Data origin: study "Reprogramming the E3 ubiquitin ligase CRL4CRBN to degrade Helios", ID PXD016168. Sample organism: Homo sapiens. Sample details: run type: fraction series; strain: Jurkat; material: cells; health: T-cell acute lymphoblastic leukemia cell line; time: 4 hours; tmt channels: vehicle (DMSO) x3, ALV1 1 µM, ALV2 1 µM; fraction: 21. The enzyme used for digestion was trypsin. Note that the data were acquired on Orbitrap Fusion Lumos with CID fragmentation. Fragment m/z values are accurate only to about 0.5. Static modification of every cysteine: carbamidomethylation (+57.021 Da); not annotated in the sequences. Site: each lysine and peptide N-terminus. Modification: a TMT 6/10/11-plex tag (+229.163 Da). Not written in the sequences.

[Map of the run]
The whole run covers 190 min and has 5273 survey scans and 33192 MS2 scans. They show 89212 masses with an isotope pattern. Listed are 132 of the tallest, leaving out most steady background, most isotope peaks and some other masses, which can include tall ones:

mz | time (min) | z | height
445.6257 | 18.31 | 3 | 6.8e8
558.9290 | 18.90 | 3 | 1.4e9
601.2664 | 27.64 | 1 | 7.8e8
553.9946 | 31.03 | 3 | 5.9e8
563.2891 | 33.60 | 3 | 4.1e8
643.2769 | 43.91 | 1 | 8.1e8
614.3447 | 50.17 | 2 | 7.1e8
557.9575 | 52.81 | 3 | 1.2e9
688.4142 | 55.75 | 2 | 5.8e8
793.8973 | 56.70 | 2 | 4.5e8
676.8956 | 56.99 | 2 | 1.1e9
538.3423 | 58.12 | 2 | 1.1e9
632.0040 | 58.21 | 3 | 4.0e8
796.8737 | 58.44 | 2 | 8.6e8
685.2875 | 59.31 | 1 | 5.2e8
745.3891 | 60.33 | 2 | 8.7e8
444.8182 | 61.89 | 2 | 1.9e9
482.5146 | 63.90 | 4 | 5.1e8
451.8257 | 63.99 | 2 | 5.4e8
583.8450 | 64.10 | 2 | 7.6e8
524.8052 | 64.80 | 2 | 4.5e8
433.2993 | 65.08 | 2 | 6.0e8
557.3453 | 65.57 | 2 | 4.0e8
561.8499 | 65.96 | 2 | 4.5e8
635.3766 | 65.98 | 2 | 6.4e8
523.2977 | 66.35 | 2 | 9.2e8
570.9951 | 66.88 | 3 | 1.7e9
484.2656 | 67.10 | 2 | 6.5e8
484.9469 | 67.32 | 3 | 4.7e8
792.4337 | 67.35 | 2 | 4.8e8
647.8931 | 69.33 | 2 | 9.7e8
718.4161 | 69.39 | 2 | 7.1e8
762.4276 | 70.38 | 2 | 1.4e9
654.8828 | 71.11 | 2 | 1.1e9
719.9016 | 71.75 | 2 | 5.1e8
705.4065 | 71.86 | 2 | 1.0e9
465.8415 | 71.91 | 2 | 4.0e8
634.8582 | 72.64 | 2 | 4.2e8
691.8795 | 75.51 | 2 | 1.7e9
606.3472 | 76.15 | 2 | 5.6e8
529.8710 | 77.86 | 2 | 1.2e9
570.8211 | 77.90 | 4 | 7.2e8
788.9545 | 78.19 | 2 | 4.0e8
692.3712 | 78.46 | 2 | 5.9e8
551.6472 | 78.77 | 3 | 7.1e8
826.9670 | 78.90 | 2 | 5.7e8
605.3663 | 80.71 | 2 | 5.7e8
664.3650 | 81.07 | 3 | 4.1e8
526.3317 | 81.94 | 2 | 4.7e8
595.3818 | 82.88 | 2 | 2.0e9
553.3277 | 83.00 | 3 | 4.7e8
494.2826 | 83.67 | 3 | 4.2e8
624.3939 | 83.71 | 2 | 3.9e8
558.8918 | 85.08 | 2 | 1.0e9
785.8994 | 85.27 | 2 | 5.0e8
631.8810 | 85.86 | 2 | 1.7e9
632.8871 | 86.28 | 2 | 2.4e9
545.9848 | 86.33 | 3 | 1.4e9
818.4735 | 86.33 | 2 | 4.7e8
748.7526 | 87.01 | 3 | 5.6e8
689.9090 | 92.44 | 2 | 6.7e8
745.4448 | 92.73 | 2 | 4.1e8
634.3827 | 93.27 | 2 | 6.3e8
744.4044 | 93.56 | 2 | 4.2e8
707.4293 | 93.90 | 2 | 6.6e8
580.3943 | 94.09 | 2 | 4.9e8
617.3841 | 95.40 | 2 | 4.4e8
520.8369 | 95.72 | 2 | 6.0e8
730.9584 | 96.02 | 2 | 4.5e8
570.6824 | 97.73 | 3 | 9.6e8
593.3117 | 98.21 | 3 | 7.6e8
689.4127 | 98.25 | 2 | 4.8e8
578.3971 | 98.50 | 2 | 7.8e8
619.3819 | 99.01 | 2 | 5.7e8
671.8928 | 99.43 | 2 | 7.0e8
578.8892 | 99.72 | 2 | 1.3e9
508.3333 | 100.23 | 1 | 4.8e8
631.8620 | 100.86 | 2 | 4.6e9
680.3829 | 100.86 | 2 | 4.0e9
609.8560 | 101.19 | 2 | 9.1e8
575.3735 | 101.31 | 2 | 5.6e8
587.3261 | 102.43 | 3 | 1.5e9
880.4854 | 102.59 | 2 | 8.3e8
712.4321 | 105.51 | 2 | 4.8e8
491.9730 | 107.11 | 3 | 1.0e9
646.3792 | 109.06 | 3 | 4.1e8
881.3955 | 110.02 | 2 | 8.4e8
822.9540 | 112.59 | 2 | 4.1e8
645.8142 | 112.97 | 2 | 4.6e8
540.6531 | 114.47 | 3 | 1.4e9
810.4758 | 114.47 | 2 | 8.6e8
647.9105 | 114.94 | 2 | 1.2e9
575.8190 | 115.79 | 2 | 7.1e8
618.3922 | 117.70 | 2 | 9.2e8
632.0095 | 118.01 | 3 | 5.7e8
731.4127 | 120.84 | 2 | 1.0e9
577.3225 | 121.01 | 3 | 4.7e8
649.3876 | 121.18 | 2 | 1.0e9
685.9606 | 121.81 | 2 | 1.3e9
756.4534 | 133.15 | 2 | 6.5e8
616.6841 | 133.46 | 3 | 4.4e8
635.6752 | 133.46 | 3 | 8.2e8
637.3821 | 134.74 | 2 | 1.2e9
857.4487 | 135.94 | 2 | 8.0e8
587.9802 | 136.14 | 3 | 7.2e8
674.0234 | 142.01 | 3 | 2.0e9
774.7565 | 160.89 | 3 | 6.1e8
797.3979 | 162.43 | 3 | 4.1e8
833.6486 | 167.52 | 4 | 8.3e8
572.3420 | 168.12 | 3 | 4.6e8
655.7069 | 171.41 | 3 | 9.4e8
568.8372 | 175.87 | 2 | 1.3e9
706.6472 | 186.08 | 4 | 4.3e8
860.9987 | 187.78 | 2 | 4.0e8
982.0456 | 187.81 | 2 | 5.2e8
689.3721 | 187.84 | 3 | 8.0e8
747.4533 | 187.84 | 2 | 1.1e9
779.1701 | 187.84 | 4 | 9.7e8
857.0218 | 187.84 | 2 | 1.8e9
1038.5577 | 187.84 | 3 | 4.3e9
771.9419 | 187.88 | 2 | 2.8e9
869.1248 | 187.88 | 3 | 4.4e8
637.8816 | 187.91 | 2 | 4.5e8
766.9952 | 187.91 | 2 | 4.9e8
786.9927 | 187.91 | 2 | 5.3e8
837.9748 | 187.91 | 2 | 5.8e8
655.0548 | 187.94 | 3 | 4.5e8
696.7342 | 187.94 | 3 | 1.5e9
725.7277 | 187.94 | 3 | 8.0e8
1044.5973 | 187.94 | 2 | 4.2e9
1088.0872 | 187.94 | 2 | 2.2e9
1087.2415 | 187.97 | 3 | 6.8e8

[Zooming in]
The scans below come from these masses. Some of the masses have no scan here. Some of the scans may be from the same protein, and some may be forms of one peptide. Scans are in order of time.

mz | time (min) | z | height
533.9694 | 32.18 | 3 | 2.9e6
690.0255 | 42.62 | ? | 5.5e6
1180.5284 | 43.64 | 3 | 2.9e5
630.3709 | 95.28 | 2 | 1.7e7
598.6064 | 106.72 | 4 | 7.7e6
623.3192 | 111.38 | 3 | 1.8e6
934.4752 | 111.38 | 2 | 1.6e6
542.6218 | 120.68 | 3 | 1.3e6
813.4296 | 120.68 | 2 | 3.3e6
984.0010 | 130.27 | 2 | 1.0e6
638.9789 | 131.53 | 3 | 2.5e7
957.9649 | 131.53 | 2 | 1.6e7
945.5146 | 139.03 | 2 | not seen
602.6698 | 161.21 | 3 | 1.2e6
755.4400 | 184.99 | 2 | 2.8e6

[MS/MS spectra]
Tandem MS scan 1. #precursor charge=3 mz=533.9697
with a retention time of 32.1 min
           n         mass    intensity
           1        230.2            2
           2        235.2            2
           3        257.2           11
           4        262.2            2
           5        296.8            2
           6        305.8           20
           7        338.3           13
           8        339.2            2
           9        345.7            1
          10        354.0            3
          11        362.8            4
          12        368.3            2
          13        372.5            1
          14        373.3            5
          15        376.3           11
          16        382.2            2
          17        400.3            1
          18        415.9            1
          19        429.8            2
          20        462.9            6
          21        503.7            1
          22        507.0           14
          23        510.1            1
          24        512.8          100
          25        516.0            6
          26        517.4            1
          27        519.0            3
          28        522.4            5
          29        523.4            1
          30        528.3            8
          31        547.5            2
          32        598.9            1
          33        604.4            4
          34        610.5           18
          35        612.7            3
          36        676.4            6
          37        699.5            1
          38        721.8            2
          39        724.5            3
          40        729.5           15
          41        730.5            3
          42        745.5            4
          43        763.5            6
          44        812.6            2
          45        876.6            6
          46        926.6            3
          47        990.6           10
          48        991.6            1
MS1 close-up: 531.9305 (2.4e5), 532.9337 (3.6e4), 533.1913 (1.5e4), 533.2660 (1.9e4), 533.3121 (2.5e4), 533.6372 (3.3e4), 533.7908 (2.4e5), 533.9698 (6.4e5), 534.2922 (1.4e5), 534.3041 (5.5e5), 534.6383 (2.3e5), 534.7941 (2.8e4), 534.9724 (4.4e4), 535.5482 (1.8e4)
Top candidate: AVM(ox)ESINPHK
Probability correct: 99%
From: Elongator complex protein 1 (ELP1, O95163)
Peaks accounted for: 257.2 = y2++; 305.8 = y3++; 362.8 = y4++; 373.3 = b5-H2O++; 376.3 = y1+; 429.8 = b6-H2O++; 462.9 = y6++; 610.5 = y3+; 676.4 = b4+; 724.5 = y4+; 745.5 = b5-H2O+; 763.5 = b5+; 876.6 = b6+; 990.6 = b7+; 991.6 = b7+ iso1

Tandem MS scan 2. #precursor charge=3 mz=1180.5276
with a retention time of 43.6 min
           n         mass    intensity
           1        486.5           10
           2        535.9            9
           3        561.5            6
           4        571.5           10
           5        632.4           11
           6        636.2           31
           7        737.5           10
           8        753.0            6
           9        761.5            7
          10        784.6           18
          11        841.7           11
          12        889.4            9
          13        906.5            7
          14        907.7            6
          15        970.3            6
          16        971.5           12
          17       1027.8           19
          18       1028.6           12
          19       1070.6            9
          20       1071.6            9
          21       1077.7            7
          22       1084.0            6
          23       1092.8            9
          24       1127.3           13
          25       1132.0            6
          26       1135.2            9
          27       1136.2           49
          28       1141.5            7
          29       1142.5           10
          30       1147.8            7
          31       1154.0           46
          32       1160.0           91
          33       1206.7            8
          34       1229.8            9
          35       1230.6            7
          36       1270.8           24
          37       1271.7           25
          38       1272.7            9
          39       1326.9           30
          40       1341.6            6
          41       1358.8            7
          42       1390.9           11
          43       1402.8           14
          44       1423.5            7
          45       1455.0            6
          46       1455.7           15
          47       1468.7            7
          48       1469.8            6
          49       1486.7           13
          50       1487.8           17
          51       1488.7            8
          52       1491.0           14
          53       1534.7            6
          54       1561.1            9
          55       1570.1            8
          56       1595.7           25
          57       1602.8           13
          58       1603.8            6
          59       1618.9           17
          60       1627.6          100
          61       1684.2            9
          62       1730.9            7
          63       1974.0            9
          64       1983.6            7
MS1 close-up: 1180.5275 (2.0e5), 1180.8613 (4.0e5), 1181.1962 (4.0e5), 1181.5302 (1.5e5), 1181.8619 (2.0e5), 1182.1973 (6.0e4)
Top candidate: TAM(ox)STPHVAEPAENEQDEQD(-h2o)ENGAEASADLR
Probability correct: 40%
Other candidates: TAM(ox)STPHVAEPAENEQDE(-h2o)QDENGAEASADLR 25%; TAM(ox)STPHVAEPAENEQDEQDE(-h2o)NGAEASADLR 20%
The peaks do not settle the modification site.
From: Moesin (MSN, P26038)
Fragments explained for the leading candidate: 486.5 = b7++; 535.9 = b8++; 561.5 = y5+; 571.5 = b9++; 632.4 = y6+; 636.2 = b4+ or b10++; 737.5 = b5+; 761.5 = y7+; 784.6 = b13++; 841.7 = b14++; 889.4 = y9+; 970.3 = b16++; 971.5 = b7+; 1027.8 = b17++; 1070.6 = b8+; 1141.5 = b9+; 1229.8 = y12+; 1230.6 = y12+ iso1; 1270.8 = b10+; 1455.0 = b25++; 1468.7 = y14-H2O+; 1486.7 = y14+; 1570.1 = y29++

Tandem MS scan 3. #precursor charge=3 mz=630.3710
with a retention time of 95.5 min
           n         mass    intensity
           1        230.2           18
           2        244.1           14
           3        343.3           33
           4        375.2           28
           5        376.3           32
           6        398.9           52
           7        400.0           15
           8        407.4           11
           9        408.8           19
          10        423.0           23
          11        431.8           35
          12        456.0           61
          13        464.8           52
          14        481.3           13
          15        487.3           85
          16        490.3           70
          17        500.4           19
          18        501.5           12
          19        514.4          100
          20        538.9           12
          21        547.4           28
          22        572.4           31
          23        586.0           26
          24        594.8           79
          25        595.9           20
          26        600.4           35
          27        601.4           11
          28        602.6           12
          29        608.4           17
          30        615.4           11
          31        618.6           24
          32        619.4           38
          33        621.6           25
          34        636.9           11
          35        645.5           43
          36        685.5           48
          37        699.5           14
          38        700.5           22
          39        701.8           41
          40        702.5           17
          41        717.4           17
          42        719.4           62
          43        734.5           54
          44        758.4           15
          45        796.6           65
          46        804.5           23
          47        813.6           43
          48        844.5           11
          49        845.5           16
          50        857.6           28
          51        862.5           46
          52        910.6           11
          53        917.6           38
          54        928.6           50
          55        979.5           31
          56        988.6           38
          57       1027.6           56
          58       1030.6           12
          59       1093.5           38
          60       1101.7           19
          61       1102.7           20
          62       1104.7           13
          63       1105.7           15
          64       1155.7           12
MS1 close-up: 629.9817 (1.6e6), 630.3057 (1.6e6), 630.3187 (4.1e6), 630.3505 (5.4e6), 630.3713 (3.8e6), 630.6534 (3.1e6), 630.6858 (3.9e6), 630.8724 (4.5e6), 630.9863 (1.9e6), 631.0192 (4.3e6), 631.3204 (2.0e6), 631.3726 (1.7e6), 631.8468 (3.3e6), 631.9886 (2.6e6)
Top candidate: ILKS(ph)LPCYK
Probability correct: 95%
From: Sacsin (SACS, Q9NZJ4)
Peaks accounted for: 343.3 = b1+; 376.3 = y1+; 398.9 = y4++; 407.4 = b3++; 547.4 = b5++ or b6-H3PO4++; 699.5 = y3+; 717.4 = y7++; 796.6 = y4+; 813.6 = b3+; 1093.5 = b5+

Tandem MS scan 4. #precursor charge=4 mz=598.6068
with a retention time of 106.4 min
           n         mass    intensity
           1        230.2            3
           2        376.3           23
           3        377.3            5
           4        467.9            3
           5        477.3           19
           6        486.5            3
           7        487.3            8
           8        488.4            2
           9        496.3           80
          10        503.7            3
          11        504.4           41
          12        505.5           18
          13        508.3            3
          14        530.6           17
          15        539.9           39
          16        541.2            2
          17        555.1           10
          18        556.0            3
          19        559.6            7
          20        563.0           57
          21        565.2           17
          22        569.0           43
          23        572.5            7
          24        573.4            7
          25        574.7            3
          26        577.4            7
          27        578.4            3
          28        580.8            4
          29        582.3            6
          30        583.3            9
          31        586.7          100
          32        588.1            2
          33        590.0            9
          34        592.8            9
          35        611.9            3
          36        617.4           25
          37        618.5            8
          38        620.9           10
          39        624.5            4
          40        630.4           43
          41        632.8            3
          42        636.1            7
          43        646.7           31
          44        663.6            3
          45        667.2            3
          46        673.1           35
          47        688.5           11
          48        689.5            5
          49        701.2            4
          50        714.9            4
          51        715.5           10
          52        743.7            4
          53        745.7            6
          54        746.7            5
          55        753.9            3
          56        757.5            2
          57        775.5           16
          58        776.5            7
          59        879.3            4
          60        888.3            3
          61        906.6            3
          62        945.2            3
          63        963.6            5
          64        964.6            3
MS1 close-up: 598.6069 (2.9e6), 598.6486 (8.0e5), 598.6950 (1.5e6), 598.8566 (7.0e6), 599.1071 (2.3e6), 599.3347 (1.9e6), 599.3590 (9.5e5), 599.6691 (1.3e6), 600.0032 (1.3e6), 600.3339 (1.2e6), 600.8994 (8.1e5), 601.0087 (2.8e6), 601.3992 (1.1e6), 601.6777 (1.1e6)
Top candidate: KTEVVIYHGMSALQK
Probability correct: 99%
From: Chromodomain-helicase-DNA-binding protein 1-like (CHD1L, Q86WJ1)
Peaks accounted for: 376.3 = y1+; 377.3 = y1+ iso1; 477.3 = b8+++; 496.3 = b9+++; 504.4 = y2+; 505.5 = y2+ iso1; 508.3 = b5++; 539.9 = b10+++; 565.2 = b6++; 569.0 = y13+++ or b11+++; 617.4 = y3+; 618.5 = y3+ iso1; 630.4 = b13+++; 646.7 = b7++; 673.1 = b14+++; 688.5 = y4+ or b2+; 757.5 = y5-H2O+; 775.5 = y5+; 776.5 = y5+ iso1; 906.6 = y6+; 963.6 = y7+; 964.6 = y7+ iso1

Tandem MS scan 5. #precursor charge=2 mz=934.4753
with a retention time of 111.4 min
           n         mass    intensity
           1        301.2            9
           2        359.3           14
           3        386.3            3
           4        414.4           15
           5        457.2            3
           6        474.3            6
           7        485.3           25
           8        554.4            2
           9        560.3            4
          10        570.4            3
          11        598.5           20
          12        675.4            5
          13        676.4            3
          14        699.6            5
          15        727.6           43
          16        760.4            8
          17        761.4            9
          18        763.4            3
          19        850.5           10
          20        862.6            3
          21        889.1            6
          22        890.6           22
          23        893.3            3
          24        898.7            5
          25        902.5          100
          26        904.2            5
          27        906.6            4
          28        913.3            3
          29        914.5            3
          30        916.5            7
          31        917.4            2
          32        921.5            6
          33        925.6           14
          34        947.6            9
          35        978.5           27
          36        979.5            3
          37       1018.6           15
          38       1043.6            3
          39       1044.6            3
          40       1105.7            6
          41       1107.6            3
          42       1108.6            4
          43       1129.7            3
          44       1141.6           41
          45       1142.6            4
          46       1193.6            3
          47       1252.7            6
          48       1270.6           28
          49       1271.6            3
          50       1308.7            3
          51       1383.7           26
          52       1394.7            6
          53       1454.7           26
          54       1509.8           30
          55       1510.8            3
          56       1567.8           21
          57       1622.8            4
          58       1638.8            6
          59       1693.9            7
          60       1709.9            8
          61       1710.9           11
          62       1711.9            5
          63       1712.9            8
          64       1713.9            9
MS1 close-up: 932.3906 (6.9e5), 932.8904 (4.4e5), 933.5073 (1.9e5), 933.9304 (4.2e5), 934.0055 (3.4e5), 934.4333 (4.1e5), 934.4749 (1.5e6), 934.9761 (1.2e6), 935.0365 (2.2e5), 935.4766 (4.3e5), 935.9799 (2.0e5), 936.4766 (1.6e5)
Top candidate: ALALEYGASCEDIAR
Probability correct: 99%
From: Dihydrolipoyl dehydrogenase, mitochondrial (DLD, P09622)
Peaks accounted for: 301.2 = b1+; 359.3 = y3+; 386.3 = a2+; 414.4 = b2+; 474.3 = y4+; 485.3 = b3+; 570.4 = a4+; 598.5 = b4+; 699.6 = a5+; 727.6 = b5+; 763.4 = y6+; 850.5 = y7+; 862.6 = a6+; 890.6 = b6+; 921.5 = y8+; 925.6 = prec-H2O++; 947.6 = b7+; 978.5 = y9+; 979.5 = y9+ iso1; 1018.6 = b8+; 1105.7 = b9+; 1141.6 = y10+; 1142.6 = y10+ iso1; 1252.7 = y11-H2O+; 1270.6 = y11+; 1271.6 = y11+ iso1; 1383.7 = y12+; 1394.7 = b11+; 1454.7 = y13+; 1509.8 = b12+; 1510.8 = b12+ iso1; 1567.8 = y14+; 1622.8 = b13+; 1693.9 = b14+

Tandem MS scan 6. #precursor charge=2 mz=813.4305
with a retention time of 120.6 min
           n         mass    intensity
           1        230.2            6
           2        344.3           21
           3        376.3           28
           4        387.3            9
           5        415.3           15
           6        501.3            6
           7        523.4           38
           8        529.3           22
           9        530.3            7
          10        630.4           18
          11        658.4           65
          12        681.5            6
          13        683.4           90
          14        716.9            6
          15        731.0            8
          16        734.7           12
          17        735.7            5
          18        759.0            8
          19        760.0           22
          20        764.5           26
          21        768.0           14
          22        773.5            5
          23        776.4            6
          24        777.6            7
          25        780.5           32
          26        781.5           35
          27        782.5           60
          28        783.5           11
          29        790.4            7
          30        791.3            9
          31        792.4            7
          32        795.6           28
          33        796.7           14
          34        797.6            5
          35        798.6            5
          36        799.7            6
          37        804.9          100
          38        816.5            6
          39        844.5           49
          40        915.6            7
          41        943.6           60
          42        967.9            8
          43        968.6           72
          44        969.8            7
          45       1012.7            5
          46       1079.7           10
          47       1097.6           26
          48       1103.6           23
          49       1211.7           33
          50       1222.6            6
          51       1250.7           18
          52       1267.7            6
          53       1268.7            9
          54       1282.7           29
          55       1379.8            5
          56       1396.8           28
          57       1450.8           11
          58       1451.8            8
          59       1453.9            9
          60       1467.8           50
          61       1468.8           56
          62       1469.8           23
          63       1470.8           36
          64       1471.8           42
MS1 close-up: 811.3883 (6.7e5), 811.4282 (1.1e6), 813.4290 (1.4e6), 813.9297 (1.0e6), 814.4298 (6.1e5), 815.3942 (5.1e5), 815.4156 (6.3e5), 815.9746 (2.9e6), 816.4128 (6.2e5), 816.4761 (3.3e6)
Top candidate: NANEWVCFK
Probability correct: 99%
From: Sacsin (SACS, Q9NZJ4)
Peaks accounted for: 344.3 = b1+; 376.3 = y1+; 387.3 = a2+; 415.3 = b2+; 501.3 = a3+; 523.4 = y2+; 529.3 = b3+; 530.3 = b3+ iso1; 630.4 = a4+; 658.4 = b4+; 683.4 = y3+; 764.5 = y4-H2O+; 782.5 = y4+; 783.5 = y4+ iso1; 804.9 = prec-H2O++; 816.5 = a5+; 844.5 = b5+; 915.6 = a6+; 943.6 = b6+; 968.6 = y5+; 1079.7 = y6-H2O+; 1097.6 = y6+; 1103.6 = b7+; 1211.7 = y7+; 1222.6 = a8+; 1250.7 = b8+; 1282.7 = y8+

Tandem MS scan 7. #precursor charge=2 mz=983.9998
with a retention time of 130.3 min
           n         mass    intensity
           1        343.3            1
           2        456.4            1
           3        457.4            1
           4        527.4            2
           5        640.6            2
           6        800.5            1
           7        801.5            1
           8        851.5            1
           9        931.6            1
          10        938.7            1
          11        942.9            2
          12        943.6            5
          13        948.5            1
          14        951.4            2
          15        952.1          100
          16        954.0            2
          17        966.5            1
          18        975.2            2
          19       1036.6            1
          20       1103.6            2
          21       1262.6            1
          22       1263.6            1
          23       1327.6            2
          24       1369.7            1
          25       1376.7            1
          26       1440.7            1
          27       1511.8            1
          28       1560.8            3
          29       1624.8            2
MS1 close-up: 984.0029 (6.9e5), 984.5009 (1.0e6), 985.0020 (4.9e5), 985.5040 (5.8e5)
Top candidate: ILALCMGN(deam)HELYM(ox)R
Probability correct: 80%
From: Moesin (MSN, P26038) (or a close relative), if the peptide is right
Peaks accounted for: 343.3 = b1+; 456.4 = b2+; 527.4 = b3+; 800.5 = b5+; 931.6 = b6+; 975.2 = prec-H2O++; 1103.6 = b8+; 1369.7 = b10+

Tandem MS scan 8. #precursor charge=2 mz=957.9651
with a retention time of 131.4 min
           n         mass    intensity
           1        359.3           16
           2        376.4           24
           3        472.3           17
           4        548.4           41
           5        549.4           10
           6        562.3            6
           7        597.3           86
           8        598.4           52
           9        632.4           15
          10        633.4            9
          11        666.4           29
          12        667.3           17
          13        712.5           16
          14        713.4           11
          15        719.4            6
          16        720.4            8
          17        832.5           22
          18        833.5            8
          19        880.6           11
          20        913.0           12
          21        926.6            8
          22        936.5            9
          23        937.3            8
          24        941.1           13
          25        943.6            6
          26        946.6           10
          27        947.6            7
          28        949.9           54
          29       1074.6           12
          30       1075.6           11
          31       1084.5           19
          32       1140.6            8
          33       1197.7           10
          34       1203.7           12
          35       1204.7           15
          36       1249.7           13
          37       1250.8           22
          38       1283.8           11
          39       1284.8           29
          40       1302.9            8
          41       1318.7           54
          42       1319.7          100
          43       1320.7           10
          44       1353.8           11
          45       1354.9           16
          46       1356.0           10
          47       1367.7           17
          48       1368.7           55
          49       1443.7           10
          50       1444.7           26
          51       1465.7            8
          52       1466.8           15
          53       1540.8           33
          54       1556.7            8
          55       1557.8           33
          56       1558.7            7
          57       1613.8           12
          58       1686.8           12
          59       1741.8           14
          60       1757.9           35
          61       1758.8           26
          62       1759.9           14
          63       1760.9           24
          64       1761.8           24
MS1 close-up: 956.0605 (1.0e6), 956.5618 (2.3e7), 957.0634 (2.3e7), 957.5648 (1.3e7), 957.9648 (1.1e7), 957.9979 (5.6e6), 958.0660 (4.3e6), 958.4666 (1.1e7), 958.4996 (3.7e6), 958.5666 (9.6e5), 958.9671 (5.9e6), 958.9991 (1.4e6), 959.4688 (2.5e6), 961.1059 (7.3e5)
Top candidate: ELCSLNQEDFFQR
Probability correct: 99%
From: GA-binding protein alpha chain (GABPA, Q06546)
Peaks accounted for: 359.3 = b1+; 472.3 = b2+; 597.3 = y4+; 632.4 = b3+; 712.5 = y5+; 719.4 = b4+; 832.5 = b5+; 833.5 = b5+ iso1; 946.6 = b6+; 947.6 = b6+ iso1; 949.9 = prec-NH3++; 1074.6 = b7+; 1203.7 = b8+; 1283.8 = y10+; 1318.7 = b9+; 1443.7 = y11+; 1465.7 = b10+; 1556.7 = y12+

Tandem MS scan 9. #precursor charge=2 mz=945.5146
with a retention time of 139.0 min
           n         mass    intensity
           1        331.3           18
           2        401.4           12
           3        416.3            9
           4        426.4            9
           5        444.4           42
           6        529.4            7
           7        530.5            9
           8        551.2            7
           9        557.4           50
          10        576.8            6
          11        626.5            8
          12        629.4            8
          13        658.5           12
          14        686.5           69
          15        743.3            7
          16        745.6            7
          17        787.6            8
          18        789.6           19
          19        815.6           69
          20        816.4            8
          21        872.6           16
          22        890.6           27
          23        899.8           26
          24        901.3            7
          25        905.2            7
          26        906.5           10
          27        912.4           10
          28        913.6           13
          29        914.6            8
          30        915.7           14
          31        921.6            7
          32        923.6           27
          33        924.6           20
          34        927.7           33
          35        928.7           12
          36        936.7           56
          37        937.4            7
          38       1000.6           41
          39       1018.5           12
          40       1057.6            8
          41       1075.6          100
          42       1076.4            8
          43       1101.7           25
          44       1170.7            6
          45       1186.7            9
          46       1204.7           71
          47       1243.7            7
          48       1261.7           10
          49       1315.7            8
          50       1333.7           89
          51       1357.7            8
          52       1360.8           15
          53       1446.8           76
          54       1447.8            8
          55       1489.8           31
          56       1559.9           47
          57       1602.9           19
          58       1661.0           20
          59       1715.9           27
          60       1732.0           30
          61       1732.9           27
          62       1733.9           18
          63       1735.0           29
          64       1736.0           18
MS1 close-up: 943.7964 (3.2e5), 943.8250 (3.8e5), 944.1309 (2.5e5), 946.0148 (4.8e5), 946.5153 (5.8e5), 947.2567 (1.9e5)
Top candidate: TILEEGQTCVELIR
Probability correct: 99%
From: Sacsin (SACS, Q9NZJ4)
Peaks accounted for: 331.3 = b1+; 401.4 = y3+; 416.3 = a2+; 426.4 = b2-H2O+; 444.4 = b2+; 529.4 = a3+; 530.5 = y4+; 557.4 = b3+; 629.4 = y5+; 658.5 = a4+; 686.5 = b4+; 787.6 = a5+; 789.6 = y6+; 815.6 = b5+; 816.4 = b5+ iso1; 872.6 = b6+; 890.6 = y7+; 936.7 = prec-H2O++; 1000.6 = b7+; 1018.5 = y8+; 1057.6 = y9-H2O+; 1075.6 = y9+; 1076.4 = y9+ iso1; 1101.7 = b8+; 1186.7 = y10-H2O+; 1204.7 = y10+; 1243.7 = b9-H2O+; 1261.7 = b9+; 1315.7 = y11-H2O+; 1333.7 = y11+; 1360.8 = b10+; 1446.8 = y12+; 1447.8 = y12+ iso1; 1489.8 = b11+; 1559.9 = y13+; 1602.9 = b12+; 1715.9 = b13+

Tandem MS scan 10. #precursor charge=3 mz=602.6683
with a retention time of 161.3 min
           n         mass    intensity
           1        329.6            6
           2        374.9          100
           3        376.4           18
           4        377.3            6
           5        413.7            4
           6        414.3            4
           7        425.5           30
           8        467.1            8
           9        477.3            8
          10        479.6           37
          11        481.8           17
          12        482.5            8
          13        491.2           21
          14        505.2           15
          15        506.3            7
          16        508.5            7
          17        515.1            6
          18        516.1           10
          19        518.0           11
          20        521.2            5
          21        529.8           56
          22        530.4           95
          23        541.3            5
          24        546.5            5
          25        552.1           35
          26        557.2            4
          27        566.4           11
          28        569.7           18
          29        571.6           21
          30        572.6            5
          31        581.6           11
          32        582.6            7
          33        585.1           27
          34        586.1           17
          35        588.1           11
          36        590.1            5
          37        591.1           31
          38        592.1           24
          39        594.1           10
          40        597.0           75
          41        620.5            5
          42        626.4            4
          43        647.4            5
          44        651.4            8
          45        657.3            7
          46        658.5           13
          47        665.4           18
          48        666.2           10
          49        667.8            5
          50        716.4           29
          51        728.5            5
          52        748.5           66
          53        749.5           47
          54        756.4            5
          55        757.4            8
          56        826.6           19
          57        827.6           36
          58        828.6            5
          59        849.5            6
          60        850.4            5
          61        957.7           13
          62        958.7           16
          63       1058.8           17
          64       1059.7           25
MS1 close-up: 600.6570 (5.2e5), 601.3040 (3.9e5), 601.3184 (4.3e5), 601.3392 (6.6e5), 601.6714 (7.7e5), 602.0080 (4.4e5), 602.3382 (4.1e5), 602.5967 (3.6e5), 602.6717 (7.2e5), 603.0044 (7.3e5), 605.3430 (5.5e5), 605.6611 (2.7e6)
Top candidate: VIDLGVMTPCDK
Probability correct: 99%
From: Methionine synthase (MTR, Q99707)
Peaks accounted for: 374.9 = y4++; 376.4 = y1+; 377.3 = y1+ iso1; 425.5 = y5++; 479.6 = b7++; 481.8 = y6-H2O++; 491.2 = y2+ or y6++; 529.8 = b8++; 597.0 = prec-H2O+++; 651.4 = y3+; 658.5 = b10++; 748.5 = y4+; 826.6 = b6+; 849.5 = y5+; 957.7 = b7+; 1058.8 = b8+

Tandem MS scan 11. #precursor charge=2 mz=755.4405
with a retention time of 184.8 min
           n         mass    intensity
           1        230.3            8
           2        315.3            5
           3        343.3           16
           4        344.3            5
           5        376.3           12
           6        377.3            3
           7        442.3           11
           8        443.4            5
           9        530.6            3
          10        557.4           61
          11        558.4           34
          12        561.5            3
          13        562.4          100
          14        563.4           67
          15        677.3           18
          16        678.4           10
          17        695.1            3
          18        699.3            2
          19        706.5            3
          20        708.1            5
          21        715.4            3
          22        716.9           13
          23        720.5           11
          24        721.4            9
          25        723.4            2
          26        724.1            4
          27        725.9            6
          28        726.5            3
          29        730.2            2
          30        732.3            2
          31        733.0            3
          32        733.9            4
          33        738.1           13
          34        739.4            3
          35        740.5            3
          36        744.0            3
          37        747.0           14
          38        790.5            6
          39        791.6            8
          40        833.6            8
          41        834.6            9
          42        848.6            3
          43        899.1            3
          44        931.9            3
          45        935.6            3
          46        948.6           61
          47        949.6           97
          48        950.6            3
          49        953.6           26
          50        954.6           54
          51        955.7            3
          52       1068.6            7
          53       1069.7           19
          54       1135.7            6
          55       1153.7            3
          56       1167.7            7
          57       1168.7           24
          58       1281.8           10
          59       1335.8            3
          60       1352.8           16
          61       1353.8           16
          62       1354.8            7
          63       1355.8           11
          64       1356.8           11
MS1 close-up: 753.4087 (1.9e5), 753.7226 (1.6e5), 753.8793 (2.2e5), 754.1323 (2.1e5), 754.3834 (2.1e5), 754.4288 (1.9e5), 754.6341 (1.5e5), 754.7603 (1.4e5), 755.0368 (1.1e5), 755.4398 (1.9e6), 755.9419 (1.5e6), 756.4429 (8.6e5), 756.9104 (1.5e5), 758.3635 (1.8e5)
Top candidate: LVDYIDWK
Probability correct: 99%
From: Methionine synthase (MTR, Q99707)
Peaks accounted for: 315.3 = a1+; 343.3 = b1+; 376.3 = y1+; 377.3 = y1+ iso1; 442.3 = b2+; 557.4 = b3+; 562.4 = y2+; 677.3 = y3+; 720.5 = b4+; 790.5 = y4+; 833.6 = b5+; 935.6 = y5-H2O+; 948.6 = b6+; 953.6 = y5+; 1068.6 = y6+; 1167.7 = y7+

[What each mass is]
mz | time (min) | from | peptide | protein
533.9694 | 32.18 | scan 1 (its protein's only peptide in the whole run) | AVM(ox)ESINPHK | ELP1 (rests on one peptide)
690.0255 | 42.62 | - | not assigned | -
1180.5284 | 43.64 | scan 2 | TAM(ox)STPHVAEPAENEQDEQD(-h2o)ENGAEASADLR (site uncertain) | MSN
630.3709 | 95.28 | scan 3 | ILKS(ph)LPCYK | SACS
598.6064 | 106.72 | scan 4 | KTEVVIYHGMSALQK | CHD1L
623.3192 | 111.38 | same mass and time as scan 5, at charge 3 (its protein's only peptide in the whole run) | ALALEYGASCEDIAR | DLD (rests on one peptide)
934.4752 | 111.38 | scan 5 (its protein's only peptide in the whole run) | ALALEYGASCEDIAR | DLD (rests on one peptide)
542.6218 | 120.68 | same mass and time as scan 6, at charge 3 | NANEWVCFK | SACS
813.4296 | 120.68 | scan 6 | NANEWVCFK | SACS
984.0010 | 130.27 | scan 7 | ILALCMGN(deam)HELYM(ox)R (uncertain) | MSN (or a close relative), if the peptide is right
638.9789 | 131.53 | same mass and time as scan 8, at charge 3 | ELCSLNQEDFFQR | GABPA
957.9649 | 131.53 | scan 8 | ELCSLNQEDFFQR | GABPA
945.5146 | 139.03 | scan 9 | TILEEGQTCVELIR | SACS
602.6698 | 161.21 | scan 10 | VIDLGVMTPCDK | MTR
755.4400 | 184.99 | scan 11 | LVDYIDWK | MTR

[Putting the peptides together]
- Scans 3, 6 and 9: 3 peptides of Sacsin (SACS, Q9NZJ4). These scans cover residues 806-819, 3406-3414 and 4468-4476 of its 4579 residues.
- Scans 10 and 11: 2 peptides of Methionine synthase (MTR, Q99707). These scans cover residues 803-814 and 969-976 of its 1265 residues.